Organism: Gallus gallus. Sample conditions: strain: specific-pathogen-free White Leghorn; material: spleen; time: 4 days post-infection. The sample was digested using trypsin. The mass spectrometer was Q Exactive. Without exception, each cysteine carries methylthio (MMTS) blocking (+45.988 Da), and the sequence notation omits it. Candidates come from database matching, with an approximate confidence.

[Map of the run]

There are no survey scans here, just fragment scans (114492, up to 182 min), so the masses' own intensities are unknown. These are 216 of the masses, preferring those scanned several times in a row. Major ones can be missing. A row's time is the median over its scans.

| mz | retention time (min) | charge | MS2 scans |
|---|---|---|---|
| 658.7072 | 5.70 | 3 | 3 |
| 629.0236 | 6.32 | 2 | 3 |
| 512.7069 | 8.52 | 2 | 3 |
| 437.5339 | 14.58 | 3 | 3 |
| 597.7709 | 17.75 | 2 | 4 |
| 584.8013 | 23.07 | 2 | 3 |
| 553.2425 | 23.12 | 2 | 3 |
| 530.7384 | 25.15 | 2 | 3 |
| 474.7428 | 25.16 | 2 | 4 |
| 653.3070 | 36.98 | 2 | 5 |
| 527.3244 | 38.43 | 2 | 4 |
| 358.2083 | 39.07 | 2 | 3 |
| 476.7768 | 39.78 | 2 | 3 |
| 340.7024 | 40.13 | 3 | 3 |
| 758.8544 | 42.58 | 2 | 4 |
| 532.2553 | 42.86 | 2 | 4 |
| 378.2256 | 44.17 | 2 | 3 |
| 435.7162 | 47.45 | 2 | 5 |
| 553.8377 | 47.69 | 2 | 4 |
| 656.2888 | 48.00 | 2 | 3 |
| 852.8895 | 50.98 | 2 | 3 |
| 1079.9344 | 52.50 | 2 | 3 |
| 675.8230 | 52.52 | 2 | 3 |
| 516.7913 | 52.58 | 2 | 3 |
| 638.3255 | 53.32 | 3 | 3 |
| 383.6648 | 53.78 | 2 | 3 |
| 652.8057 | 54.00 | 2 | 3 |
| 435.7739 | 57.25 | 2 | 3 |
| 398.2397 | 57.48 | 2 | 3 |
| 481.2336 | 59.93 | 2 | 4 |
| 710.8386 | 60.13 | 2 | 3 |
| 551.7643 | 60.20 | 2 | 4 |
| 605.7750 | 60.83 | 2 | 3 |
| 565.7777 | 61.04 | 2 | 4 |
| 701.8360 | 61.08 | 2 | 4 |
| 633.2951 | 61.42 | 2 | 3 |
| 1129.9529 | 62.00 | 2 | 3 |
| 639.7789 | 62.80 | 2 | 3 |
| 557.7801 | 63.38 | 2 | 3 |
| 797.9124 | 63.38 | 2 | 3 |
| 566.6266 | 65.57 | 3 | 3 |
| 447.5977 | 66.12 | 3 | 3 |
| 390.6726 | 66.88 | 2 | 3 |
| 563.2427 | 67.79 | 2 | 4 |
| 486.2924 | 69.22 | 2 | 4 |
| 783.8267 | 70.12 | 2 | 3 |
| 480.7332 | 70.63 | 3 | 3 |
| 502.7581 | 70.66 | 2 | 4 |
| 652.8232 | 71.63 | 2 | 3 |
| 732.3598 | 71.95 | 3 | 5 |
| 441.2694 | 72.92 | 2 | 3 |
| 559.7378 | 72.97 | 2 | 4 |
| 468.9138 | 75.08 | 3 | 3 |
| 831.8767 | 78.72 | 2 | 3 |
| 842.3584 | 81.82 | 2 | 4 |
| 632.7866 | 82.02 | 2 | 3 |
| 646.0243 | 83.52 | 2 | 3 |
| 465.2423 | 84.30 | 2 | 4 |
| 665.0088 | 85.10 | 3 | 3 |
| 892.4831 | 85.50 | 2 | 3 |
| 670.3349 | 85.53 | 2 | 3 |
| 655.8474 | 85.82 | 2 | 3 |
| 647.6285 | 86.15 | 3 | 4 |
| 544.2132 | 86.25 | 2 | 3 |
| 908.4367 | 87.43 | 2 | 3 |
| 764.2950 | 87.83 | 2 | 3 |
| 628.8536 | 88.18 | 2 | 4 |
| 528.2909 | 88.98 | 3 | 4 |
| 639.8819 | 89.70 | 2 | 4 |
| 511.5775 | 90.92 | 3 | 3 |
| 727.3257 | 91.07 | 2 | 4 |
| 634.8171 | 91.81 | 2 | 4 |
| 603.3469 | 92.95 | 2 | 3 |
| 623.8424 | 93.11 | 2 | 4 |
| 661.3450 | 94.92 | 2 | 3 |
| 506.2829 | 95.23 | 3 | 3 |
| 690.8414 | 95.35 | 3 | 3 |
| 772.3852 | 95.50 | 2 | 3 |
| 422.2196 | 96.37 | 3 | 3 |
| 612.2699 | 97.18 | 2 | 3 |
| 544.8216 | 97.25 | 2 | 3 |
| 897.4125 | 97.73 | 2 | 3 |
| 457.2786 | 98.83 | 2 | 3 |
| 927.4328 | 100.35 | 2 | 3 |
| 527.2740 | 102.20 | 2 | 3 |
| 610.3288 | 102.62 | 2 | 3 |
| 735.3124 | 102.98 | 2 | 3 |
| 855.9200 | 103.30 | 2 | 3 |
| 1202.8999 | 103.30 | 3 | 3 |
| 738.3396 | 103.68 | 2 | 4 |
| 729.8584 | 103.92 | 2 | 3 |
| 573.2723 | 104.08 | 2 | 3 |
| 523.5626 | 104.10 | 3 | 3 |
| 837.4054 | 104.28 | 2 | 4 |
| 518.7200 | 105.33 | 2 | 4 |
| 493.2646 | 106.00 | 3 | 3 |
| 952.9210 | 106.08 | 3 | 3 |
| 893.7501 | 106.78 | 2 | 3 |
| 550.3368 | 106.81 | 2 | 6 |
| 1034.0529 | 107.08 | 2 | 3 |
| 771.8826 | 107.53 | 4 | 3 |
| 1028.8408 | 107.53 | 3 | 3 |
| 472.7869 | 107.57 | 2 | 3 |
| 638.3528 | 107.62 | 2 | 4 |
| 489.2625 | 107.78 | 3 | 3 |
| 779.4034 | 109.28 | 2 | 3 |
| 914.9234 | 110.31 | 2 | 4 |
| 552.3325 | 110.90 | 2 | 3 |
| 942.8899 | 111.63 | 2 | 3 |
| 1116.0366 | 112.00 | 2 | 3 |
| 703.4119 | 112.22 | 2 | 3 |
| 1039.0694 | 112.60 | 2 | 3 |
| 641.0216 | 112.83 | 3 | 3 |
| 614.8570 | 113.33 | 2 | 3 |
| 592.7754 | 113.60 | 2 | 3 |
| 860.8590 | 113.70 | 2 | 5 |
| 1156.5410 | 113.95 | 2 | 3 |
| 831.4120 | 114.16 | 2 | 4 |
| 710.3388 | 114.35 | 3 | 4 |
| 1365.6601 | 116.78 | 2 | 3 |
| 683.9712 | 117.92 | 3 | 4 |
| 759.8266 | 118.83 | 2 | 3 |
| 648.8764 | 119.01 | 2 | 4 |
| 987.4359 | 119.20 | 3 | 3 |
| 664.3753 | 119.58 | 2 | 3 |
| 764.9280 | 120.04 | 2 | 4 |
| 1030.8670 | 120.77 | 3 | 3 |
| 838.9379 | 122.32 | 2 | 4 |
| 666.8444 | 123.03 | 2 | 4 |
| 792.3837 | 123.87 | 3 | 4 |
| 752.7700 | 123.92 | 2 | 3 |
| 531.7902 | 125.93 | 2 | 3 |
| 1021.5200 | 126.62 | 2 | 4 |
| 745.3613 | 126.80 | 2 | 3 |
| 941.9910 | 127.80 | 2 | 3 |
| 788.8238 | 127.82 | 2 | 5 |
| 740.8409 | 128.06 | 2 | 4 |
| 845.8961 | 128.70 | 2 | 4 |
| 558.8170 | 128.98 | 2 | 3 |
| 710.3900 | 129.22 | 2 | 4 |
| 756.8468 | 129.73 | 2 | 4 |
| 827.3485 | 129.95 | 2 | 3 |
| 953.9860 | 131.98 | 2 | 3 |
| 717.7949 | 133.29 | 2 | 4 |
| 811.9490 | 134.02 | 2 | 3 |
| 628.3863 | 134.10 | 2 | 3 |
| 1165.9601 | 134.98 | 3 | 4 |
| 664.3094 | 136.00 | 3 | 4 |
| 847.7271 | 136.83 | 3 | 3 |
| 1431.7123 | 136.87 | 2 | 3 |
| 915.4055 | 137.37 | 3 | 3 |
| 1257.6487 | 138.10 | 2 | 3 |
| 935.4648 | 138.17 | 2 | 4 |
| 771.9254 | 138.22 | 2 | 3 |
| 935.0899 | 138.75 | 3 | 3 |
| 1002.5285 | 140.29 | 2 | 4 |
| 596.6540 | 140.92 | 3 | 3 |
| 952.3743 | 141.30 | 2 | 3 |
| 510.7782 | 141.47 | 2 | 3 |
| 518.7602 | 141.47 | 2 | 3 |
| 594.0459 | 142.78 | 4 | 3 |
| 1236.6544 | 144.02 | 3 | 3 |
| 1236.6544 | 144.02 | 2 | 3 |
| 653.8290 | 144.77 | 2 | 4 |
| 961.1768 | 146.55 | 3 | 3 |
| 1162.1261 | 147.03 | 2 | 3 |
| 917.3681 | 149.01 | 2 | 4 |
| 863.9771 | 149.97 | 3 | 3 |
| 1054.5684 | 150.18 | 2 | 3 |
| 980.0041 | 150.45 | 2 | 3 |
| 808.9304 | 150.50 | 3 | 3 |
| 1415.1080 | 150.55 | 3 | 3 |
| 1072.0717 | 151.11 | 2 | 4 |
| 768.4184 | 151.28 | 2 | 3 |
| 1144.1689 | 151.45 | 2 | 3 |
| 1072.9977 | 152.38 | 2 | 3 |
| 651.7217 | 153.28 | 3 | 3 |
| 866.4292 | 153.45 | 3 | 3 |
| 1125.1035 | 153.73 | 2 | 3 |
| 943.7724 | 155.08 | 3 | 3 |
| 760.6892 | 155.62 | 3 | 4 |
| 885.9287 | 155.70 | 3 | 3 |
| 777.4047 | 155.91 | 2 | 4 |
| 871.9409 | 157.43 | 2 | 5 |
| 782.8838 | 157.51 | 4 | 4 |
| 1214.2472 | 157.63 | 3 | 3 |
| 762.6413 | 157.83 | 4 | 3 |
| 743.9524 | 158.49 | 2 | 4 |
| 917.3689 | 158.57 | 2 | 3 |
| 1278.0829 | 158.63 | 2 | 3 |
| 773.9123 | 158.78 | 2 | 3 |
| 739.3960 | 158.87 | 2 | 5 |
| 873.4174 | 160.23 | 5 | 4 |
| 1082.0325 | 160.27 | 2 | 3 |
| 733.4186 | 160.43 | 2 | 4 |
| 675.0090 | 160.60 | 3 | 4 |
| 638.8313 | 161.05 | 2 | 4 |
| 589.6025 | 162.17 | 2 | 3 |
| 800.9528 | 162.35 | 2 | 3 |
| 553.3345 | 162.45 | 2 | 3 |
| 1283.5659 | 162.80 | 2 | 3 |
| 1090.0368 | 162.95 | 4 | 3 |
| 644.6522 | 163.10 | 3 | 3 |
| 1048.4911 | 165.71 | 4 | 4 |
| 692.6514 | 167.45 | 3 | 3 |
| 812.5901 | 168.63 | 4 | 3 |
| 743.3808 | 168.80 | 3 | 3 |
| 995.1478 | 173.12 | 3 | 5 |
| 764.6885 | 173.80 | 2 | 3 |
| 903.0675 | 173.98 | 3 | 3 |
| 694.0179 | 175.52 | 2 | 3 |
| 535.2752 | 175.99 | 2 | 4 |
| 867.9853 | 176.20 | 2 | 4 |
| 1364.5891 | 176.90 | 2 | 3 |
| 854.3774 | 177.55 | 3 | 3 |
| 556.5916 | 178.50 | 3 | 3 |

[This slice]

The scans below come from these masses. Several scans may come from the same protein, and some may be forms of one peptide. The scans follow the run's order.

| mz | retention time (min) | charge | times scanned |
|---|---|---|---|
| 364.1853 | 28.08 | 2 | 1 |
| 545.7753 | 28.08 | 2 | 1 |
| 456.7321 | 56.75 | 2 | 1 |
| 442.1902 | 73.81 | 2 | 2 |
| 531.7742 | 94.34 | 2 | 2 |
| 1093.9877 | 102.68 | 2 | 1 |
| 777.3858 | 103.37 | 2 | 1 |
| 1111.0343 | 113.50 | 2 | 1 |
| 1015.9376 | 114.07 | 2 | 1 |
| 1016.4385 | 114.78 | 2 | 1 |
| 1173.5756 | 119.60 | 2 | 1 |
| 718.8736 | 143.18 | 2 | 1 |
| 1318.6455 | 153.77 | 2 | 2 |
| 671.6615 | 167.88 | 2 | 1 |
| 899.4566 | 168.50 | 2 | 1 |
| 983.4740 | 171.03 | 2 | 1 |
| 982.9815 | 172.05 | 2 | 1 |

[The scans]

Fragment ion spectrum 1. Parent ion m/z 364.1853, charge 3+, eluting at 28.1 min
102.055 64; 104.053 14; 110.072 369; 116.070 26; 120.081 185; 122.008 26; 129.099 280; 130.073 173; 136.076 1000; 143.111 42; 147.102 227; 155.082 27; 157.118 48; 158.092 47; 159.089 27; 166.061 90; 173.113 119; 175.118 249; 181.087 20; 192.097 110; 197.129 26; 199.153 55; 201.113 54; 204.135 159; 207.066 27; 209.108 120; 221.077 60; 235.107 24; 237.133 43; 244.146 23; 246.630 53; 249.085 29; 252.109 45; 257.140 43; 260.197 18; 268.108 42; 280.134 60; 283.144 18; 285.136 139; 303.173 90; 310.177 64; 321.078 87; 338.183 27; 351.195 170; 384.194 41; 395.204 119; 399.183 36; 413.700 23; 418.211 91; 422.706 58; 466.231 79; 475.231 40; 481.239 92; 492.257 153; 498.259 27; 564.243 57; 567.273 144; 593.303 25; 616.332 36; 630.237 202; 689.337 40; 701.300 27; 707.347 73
Explained peaks:
175.118,y1 +R
338.183,y2 +Y
395.204,y3 +G
492.257,y4 +P
246.630,y4²⁺
593.303,y5 +T
707.347,y6 +N
422.706,y7²⁺ +H
158.092,y1-NH3
475.231,y4-NH3
689.337,y6-H2O
413.700,y7-H2O²⁺
155.082,internal-PG
252.109,internal-HN
257.140,internal-FH-CO
285.136,internal-FH
110.072,imm(H)
120.081,imm(F)
136.076,imm(Y)
Proposed peptide: VFHNTPGYR
Probability: 99%
Runners-up: none close
Protein: Transducin beta like 2 (TBL2, A0A8V1AMI7)

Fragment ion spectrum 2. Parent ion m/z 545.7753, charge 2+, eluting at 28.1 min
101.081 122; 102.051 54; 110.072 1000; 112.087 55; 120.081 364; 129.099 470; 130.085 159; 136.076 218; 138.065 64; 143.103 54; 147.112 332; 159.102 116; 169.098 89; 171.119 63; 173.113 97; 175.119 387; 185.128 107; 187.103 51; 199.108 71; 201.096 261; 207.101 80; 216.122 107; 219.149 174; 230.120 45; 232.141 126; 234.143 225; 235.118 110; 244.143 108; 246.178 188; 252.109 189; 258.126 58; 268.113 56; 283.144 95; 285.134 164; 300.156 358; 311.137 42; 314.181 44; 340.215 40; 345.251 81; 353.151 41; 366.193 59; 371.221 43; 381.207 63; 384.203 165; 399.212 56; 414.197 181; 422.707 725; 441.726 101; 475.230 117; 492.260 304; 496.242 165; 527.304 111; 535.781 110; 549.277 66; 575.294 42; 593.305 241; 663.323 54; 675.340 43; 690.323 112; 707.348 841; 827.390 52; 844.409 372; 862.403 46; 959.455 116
Same neutral mass as scan 1, in a different charge state and at about the same time. The peaks in common include that scan's y1, y4, y5, y6 and y7²⁺.
Explained peaks:
175.119,y1 +R
492.260,y4 +PGY
593.305,y5 +T
707.348,y6 +N
844.409,y7 +H
422.707,y7²⁺
496.242,y8²⁺ +F
384.203,b3 +VFH
475.230,y4-NH3
575.294,y5-H2O
690.323,y6-NH3
827.390,y7-NH3
414.197,y7-NH3²⁺
366.193,b3-H2O
219.149,a2
199.108,internal-TP
252.109,internal-HN
285.134,internal-FH
110.072,imm(H)
112.087,imm(R-NH3)
120.081,imm(F)
136.076,imm(Y)
Proposed peptide: VFHNTPGYR
Probability: 99%
Runners-up: none close
Protein: Transducin beta like 2 (TBL2, A0A8V1AMI7)

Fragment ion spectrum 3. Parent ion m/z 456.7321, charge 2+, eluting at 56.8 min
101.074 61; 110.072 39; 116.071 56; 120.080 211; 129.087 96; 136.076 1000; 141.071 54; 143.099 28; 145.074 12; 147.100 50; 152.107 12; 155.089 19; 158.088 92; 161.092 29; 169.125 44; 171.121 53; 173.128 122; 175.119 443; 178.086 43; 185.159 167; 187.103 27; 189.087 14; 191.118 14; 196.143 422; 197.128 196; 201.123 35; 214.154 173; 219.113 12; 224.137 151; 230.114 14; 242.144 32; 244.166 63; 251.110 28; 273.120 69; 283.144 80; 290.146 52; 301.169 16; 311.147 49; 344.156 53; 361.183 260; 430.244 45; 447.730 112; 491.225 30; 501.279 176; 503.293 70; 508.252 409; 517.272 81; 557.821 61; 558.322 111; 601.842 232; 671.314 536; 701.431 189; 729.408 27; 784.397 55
Explained peaks:
175.119,y1 +R
290.146,y2 +D
361.183,y3 +A
508.252,y4 +F
671.314,y5 +Y
784.397,y6 +L
273.120,y2-NH3
344.156,y3-NH3
491.225,y4-NH3
224.137,b2-H2O
214.154,a2
447.730,prec-H2O²⁺
191.118,internal-FA-CO
219.113,internal-FA
120.080,imm(F)
136.076,imm(Y)
Proposed peptide: QLYFADR
Probability: 99%
Runners-up: none close
Protein: Annexin A2 (ANXA2, P17785)

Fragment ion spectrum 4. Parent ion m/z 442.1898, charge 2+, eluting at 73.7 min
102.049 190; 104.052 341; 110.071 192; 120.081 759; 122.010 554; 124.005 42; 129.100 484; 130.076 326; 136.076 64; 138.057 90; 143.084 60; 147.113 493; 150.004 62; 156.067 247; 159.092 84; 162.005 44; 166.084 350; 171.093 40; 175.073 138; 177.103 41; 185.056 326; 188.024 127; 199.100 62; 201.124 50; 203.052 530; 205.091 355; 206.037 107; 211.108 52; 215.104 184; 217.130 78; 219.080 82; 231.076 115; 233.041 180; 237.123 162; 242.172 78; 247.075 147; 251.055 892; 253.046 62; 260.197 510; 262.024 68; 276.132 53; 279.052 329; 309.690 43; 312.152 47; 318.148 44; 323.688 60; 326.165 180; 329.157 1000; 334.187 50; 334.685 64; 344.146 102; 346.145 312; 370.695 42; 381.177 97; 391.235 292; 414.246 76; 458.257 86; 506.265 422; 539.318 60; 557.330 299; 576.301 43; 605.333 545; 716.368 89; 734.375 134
Explained peaks:
147.113,y1 +K
260.197,y2 +L
391.235,y3 +M
506.265,y4 +D
605.333,y5 +V
734.375,y6 +E
716.368,y6-H2O
122.010,a1
344.146,internal-EVD
346.145,internal-VDM
104.052,imm(M)
Proposed peptide: CEVDMLK
Probability: 99%
Runners-up: none close
Protein: Annexin A2 (ANXA2, P17785)

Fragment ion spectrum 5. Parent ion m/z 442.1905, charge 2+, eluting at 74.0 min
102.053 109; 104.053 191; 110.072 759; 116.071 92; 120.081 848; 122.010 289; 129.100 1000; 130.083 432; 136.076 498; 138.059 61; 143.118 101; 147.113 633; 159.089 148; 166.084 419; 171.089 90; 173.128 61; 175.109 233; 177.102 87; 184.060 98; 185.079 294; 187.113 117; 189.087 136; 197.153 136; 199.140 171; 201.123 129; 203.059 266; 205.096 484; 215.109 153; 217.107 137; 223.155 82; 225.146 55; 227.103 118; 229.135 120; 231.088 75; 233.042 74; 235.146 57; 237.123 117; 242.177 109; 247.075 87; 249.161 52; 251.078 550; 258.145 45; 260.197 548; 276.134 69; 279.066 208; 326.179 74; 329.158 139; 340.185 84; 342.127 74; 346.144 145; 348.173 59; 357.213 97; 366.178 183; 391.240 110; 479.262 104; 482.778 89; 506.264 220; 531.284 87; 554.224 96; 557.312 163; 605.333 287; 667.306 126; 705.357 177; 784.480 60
Same precursor as scan 4 and at about the same time. Shared peaks include that scan's y1, y2, y3, y4 and y5.
Explained peaks:
147.113,y1 +K
260.197,y2 +L
391.240,y3 +M
506.264,y4 +D
605.333,y5 +V
122.010,a1
104.053,imm(M)
Proposed peptide: CEVDMLK
Probability: 99%
Runners-up: none close
Protein: Annexin A2 (ANXA2, P17785)

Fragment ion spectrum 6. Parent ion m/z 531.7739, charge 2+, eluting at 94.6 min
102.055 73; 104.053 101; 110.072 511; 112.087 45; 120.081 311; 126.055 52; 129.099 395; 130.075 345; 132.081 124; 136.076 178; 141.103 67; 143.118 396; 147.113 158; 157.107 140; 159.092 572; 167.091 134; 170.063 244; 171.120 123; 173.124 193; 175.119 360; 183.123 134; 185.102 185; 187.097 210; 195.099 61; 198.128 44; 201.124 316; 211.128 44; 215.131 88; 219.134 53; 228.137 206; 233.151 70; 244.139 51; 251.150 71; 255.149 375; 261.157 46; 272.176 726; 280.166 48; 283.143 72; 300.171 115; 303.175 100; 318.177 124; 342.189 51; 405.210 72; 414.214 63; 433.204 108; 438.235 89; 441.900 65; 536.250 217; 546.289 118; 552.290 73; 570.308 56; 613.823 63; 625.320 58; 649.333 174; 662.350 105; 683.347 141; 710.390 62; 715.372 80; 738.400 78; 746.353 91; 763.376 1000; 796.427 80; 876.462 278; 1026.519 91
Explained peaks:
175.119,y1 +R
405.210,y3 +TE
536.250,y4 +M
649.333,y5 +I
763.376,y6 +N
876.462,y7 +I
300.171,b2 +WI
414.214,b3 +N
157.107,y1-H2O
746.353,y6-NH3
272.176,a2
102.055,imm(E)
104.053,imm(M)
112.087,imm(R-NH3)
159.092,imm(W)
Proposed peptide: WINIMTER
Probability: 99%
Runners-up: none close
Protein: Annexin A2 (ANXA2, P17785)

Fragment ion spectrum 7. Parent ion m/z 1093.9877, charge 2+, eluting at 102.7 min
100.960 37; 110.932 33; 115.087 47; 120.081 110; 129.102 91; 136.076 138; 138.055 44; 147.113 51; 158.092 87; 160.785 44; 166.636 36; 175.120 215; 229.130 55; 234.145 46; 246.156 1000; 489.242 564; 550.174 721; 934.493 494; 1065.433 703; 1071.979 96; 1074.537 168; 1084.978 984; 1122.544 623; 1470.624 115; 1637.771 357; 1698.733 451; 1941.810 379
Explained peaks:
175.120,y1 +R
246.156,y2 +A
489.242,y4 +QD
1122.544,y9
550.174,b4
1065.433,b9
1470.624,b12 +YEL
1698.733,b14 +ID
1941.810,b16 +QD
158.092,y1-NH3
229.130,y2-NH3
1084.978,prec-H2O²⁺
136.076,imm(Y)
Proposed peptide: RCEDTSVIDYELIDQDAR
Probability: 90%
Runners-up: none close
Protein: Annexin A2 (ANXA2, P17785)

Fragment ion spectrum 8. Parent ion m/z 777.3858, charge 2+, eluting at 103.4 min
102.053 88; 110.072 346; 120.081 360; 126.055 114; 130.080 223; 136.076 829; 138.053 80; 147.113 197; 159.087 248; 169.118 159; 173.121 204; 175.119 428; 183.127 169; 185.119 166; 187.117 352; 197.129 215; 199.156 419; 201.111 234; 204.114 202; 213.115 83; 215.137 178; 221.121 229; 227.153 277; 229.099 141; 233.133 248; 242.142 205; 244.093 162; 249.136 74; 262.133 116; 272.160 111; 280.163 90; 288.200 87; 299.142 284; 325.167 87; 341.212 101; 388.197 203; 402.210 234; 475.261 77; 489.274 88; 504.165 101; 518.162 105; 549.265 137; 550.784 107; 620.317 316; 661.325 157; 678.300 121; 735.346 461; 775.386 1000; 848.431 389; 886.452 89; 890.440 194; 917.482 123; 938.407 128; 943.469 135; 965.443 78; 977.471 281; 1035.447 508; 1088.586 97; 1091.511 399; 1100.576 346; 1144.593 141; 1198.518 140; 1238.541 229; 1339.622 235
Explained peaks:
175.119,y1 +R
288.200,y2 +I
489.274,y4 +SN
620.317,y5 +M
735.346,y6 +D
848.431,y7 +I
977.471,y8 +E
1091.511,y9 +N
1339.622,y11 +TF
215.137,b2 +LT
661.325,y11-H2O²⁺
197.129,b2-H2O
102.053,imm(E)
120.081,imm(F)
Proposed peptide: LTTFNEIDMSNIR
Probability: 99%
Runners-up: none close
Protein: Dihydrolipoyllysine-residue succinyltransferase component of 2-oxoglutarate dehydrogenase complex, mitochondrial (DLST, A0A1D5PQV3)

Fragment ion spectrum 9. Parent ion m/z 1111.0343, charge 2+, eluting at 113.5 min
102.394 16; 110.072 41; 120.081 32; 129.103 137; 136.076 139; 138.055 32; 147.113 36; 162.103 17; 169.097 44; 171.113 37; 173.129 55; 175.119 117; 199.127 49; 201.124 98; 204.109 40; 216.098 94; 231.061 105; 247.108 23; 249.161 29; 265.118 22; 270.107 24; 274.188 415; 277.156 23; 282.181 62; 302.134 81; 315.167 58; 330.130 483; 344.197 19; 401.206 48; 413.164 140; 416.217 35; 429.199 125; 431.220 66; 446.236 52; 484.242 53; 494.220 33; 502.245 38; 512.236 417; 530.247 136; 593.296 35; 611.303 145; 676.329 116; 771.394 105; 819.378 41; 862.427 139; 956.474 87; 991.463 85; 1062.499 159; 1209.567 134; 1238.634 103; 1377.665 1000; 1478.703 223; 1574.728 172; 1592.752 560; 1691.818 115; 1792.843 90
Explained peaks:
175.119,y1 +R
274.188,y2 +V
446.236,y4 +GD
676.329,y6 +TE
862.427,y8 +SV
991.463,y9 +E
1062.499,y10 +A
1209.567,y11 +F
1377.665,y13 +PA
1478.703,y14 +T
1592.752,y15 +N
1691.818,y16 +V
231.061,b2 +DD
330.130,b3 +V
429.199,b4 +V
530.247,b5 +T
1574.728,y15-H2O
512.236,b5-H2O
611.303,b6-H2O
302.134,a3
401.206,a4
169.097,internal-PA
173.129,internal-VT-CO
201.124,internal-VT
216.098,internal-NT
315.167,internal-TVN
416.217,internal-TVNT
120.081,imm(F)
Proposed peptide: DDVVTVNTPAFAESVTEGDVR
Probability: 99%
Runners-up: none close
Protein: Dihydrolipoyllysine-residue succinyltransferase component of 2-oxoglutarate dehydrogenase complex, mitochondrial (DLST, A0A1D5PQV3)

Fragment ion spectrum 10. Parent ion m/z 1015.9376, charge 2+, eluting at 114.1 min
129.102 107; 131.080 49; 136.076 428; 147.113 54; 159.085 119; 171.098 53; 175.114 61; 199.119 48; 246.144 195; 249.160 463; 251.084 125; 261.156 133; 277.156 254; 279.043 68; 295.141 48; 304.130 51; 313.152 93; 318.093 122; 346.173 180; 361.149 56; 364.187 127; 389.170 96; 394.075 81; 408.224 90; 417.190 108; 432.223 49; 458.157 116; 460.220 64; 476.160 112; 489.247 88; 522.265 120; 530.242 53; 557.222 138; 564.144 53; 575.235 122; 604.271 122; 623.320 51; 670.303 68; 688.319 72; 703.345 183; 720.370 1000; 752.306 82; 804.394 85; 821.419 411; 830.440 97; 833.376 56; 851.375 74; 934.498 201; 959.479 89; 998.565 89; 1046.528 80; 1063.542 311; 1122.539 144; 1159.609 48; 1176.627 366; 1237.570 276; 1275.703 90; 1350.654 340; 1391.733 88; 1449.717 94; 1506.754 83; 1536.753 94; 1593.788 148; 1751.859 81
Against scan 7, this peptide measures about 156.10 Da lighter. Shared peaks include scan 7's y4 and y9. Shifted by that mass: scan 7's b4 to 394.075 (b3 here).
Explained peaks:
489.247,y4
604.271,y5 +D
830.440,y7 +LI
959.479,y8 +E
1122.539,y9 +Y
1237.570,y10 +D
1350.654,y11 +I
1449.717,y12 +V
1536.753,y13 +S
279.043,b2 +CE
394.075,b3 +D
564.144,b5-H2O
136.076,imm(Y)
Proposed peptide: CEDTSVIDYELIDQDAR
Probability: 99%
Runners-up: none close
Protein: Annexin A2 (ANXA2, P17785)

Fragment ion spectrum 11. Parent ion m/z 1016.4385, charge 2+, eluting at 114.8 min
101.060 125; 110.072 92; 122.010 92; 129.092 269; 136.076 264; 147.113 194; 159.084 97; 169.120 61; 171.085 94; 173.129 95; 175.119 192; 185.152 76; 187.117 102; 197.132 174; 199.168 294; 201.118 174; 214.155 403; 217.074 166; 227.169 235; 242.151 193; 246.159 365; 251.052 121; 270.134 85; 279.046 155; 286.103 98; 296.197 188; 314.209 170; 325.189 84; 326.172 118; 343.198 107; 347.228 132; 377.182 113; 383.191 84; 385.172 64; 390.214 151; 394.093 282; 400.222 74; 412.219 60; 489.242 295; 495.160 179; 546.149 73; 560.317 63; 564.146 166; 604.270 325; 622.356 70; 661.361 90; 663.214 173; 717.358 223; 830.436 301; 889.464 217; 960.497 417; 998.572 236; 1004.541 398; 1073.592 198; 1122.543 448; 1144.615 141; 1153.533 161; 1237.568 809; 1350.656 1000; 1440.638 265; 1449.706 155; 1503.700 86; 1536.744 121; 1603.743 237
Explained peaks:
175.119,y1 +R
246.159,y2 +A
489.242,y4 +QD
604.270,y5 +D
717.358,y6 +I
830.436,y7 +L
1122.543,y9 +YE
1237.568,y10 +D
1350.656,y11 +I
1536.744,y13 +SV
279.046,b2 +CE
564.146,b5-H2O
663.214,b6-H2O
122.010,a1
251.052,a2
136.076,imm(Y)
Proposed peptide: CEDTSVIDYELIDQDAR at M+1
Probability: 99%
Runners-up: none close
Protein: Annexin A2 (ANXA2, P17785)

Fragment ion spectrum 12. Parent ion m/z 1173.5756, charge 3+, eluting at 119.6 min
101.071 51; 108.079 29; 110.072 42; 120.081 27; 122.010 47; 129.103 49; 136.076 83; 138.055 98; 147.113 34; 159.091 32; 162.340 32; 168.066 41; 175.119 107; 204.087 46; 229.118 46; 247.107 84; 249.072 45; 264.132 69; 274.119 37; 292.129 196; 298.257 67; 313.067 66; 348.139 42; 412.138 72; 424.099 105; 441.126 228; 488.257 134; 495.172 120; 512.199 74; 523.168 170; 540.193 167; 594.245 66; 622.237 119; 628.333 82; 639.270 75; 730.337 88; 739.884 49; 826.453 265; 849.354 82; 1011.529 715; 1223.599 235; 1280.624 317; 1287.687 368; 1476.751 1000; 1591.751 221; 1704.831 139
Explained peaks: nothing assigned
Proposed peptide: unidentified

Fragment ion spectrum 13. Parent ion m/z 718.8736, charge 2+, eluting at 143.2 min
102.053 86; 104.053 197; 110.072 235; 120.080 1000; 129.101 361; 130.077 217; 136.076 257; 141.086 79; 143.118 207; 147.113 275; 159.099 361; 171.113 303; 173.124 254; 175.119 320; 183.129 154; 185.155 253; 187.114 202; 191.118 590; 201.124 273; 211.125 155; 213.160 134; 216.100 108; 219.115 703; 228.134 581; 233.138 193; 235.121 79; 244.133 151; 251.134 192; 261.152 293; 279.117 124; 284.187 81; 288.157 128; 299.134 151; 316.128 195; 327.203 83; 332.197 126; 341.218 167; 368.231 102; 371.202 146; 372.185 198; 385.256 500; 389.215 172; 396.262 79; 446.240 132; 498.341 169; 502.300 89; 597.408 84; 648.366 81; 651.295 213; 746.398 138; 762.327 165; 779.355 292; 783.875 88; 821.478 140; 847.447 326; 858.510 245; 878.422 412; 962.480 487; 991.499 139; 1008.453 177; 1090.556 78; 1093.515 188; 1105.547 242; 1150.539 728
Explained peaks:
147.113,y1 +K
389.215,y3 +QN
502.300,y4 +I
651.295,y5 +C
779.355,y6 +Q
878.422,y7 +V
991.499,y8 +L
1105.547,y9 +N
219.115,b2 +AF
332.197,b3 +L
446.240,b4 +N
129.101,y1-H2O
244.133,y2-NH3
371.202,y3-H2O
372.185,y3-NH3
762.327,y6-NH3
191.118,a2
327.203,internal-NLV
341.218,internal-LNL
120.080,imm(F)
Proposed peptide: AFLNLVQCIQNK
Probability: 99%
Runners-up: none close
Protein: Annexin A2 (ANXA2, P17785)

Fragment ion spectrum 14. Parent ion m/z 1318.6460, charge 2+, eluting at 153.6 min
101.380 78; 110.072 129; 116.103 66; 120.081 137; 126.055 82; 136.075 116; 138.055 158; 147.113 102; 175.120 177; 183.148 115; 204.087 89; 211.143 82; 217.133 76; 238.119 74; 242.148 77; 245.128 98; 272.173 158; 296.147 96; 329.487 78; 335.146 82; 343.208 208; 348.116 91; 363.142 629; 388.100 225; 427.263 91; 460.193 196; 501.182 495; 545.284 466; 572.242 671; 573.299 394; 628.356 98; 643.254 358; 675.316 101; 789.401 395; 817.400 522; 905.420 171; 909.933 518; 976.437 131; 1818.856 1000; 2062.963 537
Explained peaks: nothing assigned
Proposed peptide: no peptide assigned

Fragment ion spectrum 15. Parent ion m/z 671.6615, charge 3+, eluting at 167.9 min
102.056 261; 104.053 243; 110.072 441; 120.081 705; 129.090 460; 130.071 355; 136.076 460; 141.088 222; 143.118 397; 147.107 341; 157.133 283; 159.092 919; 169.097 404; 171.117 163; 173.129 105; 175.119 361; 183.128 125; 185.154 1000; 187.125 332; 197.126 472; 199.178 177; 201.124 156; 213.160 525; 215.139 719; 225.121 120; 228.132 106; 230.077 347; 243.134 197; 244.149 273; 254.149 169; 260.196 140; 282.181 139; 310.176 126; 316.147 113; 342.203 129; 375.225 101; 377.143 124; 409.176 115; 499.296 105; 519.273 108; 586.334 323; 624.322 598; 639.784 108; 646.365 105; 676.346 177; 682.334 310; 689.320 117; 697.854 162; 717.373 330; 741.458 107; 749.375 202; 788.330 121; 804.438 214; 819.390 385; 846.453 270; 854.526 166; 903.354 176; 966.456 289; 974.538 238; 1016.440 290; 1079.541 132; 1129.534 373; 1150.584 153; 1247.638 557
Explained peaks:
175.119,y1 +R
519.273,y4 +MNV
682.334,y5 +Y
819.390,y6 +H
966.456,y7 +F
1079.541,y8 +L
1150.584,y9 +A
1247.638,y10 +P
624.322,y10²⁺
697.854,y11²⁺ +F
243.134,b2 +EI
225.121,b2-H2O
102.056,a1
215.139,a2
282.181,internal-PAL
377.143,internal-DNF
104.053,imm(M)
110.072,imm(H)
120.081,imm(F)
136.076,imm(Y)
Proposed peptide: EIDNFFPALFHYMNVR
Probability: 99%
Runners-up: none close
Protein: protein-serine/threonine phosphatase (SSH3, A0A8V0ZU36)

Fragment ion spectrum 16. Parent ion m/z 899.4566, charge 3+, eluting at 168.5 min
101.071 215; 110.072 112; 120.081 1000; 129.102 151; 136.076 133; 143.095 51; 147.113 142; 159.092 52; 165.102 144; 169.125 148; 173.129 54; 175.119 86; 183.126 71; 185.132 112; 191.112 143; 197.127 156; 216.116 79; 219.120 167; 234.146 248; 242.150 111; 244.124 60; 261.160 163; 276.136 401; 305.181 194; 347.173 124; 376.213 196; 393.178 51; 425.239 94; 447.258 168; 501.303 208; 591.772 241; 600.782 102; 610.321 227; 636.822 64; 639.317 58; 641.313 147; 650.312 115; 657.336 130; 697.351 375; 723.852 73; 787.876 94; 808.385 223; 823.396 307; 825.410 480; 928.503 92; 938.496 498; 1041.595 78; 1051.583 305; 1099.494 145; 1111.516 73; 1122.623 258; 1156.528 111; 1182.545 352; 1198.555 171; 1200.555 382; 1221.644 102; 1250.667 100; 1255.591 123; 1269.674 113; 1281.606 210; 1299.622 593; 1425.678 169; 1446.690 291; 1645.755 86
Explained peaks:
147.113,y1 +K
234.146,y2 +S
305.181,y3 +A
376.213,y4 +A
447.258,y5 +A
610.321,y6 +Y
697.351,y7 +S
825.410,y8 +Q
938.496,y9 +L
1051.583,y10 +L
1122.623,y11 +A
1250.667,y12 +Q
657.336,b6
1099.494,b10
1200.555,b11 +T
600.782,b11²⁺
1299.622,b12 +V
650.312,b12²⁺
1446.690,b13 +F
723.852,b13²⁺
787.876,b14²⁺ +Q
1645.755,b15 +A
823.396,b15²⁺
129.102,y1-H2O
808.385,y8-NH3
639.317,b6-H2O
1182.545,b11-H2O
591.772,b11-H2O²⁺
1281.606,b12-H2O
641.313,b12-H2O²⁺
242.150,internal-LQ
261.160,internal-FL
276.136,internal-FQ
347.173,internal-FQA
393.178,internal-SYAA
101.071,imm(Q)
110.072,imm(H)
120.081,imm(F)
136.076,imm(Y)
Proposed peptide: AFLSTHPDTETVFQALLQSYAAASK
Probability: 99%
Runners-up: none close
Protein: non-specific serine/threonine protein kinase (SLC13A3, A0A8V0ZK22)

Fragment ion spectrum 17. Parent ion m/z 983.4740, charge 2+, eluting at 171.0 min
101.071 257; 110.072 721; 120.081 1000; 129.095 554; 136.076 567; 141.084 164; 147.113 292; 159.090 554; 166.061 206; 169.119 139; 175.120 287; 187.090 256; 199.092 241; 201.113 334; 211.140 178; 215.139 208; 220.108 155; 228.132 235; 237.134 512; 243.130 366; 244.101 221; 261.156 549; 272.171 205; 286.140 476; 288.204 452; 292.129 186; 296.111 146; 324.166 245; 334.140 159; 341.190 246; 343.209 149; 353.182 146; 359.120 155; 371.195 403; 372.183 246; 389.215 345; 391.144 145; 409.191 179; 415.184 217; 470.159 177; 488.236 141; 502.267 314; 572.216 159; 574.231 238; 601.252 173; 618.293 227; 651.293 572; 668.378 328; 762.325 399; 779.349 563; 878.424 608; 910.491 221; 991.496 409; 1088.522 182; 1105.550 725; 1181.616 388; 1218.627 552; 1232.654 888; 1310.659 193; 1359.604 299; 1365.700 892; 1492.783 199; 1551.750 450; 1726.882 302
Relative to scan 13, the neutral mass is about 529.20 Da heavier. Shared peaks include scan 13's y1, y3, y5, y6, y7, y8 and y9.
Explained peaks:
147.113,y1 +K
261.156,y2 +N
389.215,y3 +Q
651.293,y5 +CI
779.349,y6 +Q
878.424,y7 +V
991.496,y8 +L
1105.550,y9 +N
1218.627,y10 +L
1365.700,y11 +F
1551.750,y13 +N(deam)A
286.140,b3 +GDL
415.184,b4 +E
601.252,b6 +N(deam)A
1088.522,b10
372.183,y3-NH3
762.325,y6-NH3
334.140,internal-N(deam)AF
391.144,internal-QCI
101.071,imm(Q)
120.081,imm(F)
Proposed peptide: GDLEN(deam)AFLNLVQCIQNK
Probability: 98%
Runners-up: none close
Protein: Annexin A2 (ANXA2, P17785)

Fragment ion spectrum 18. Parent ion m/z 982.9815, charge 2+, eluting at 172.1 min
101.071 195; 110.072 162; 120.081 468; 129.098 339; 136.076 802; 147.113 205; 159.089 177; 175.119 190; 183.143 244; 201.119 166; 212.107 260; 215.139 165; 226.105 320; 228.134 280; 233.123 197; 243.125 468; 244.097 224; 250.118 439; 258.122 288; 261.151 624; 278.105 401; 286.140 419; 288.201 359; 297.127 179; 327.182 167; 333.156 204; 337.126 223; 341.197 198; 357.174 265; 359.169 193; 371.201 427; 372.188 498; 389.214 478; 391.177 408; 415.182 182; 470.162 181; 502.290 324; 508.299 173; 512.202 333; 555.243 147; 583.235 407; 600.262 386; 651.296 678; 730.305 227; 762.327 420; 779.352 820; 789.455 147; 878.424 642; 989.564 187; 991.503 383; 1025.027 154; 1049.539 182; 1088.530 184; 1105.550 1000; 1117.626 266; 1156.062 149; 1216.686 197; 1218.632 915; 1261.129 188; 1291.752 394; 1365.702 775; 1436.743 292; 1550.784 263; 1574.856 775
Relative to scan 17, this peptide measures about 0.99 Da lighter. The peaks in common include scan 17's y3, y5, y6, y7, y8, y9, y10 and y11. Shifted by that mass: scan 17's b6 to 600.262, y13 to 1550.784.
Explained peaks:
147.113,y1 +K
389.214,y3 +QN
651.296,y5 +CI
779.352,y6 +Q
878.424,y7 +V
991.503,y8 +L
1105.550,y9 +N
1218.632,y10 +L
1365.702,y11 +F
1436.743,y12 +A
1550.784,y13 +N
286.140,b3 +GDL
415.182,b4 +E
600.262,b6 +NA
371.201,y3-H2O
372.188,y3-NH3
762.327,y6-NH3
1088.530,y9-NH3
512.202,b5-NH3
583.235,b6-NH3
730.305,b7-NH3
228.134,internal-LN
333.156,internal-NAF
357.174,internal-LEN
101.071,imm(Q)
120.081,imm(F)
Proposed peptide: GDLENAFLNLVQCIQNK
Probability: 99%
Runners-up: none close
Protein: Annexin A2 (ANXA2, P17785)

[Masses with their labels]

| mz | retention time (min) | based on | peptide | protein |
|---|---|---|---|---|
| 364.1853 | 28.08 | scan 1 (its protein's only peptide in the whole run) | VFHNTPGYR | TBL2 (rests on one peptide) |
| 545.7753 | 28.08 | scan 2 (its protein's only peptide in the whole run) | VFHNTPGYR | TBL2 (rests on one peptide) |
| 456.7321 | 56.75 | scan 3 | QLYFADR | ANXA2 |
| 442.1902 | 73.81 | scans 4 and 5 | CEVDMLK | ANXA2 |
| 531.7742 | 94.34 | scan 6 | WINIMTER | ANXA2 |
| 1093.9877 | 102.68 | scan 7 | RCEDTSVIDYELIDQDAR | ANXA2 |
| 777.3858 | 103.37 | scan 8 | LTTFNEIDMSNIR | DLST |
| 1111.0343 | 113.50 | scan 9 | DDVVTVNTPAFAESVTEGDVR | DLST |
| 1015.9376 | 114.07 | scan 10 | CEDTSVIDYELIDQDAR | ANXA2 |
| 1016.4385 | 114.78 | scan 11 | CEDTSVIDYELIDQDAR at M+1 | ANXA2 |
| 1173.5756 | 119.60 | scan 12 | unknown | - |
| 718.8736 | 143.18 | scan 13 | AFLNLVQCIQNK | ANXA2 |
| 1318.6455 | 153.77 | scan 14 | unknown | - |
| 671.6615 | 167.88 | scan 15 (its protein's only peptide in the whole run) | EIDNFFPALFHYMNVR | SSH3 (rests on one peptide) |
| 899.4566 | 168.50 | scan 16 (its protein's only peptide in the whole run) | AFLSTHPDTETVFQALLQSYAAASK | SLC13A3 (rests on one peptide) |
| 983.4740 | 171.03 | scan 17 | GDLEN(deam)AFLNLVQCIQNK | ANXA2 |
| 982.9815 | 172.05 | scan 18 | GDLENAFLNLVQCIQNK | ANXA2 |

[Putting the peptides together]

- Scans 3, 4, 5, 6, 7, 10, 11, 13, 17 and 18: 7 peptides of Annexin A2 (ANXA2, P17785). These scans cover residues 179-196, 213-220, 250-273 and 296-302 of its 339 residues.
- Scans 8 and 9: 2 peptides of Dihydrolipoyllysine-residue succinyltransferase component of 2-oxoglutarate dehydrogenase complex, mitochondrial (DLST, A0A1D5PQV3). These scans cover residues 84-104 and 269-281 of its 474 residues.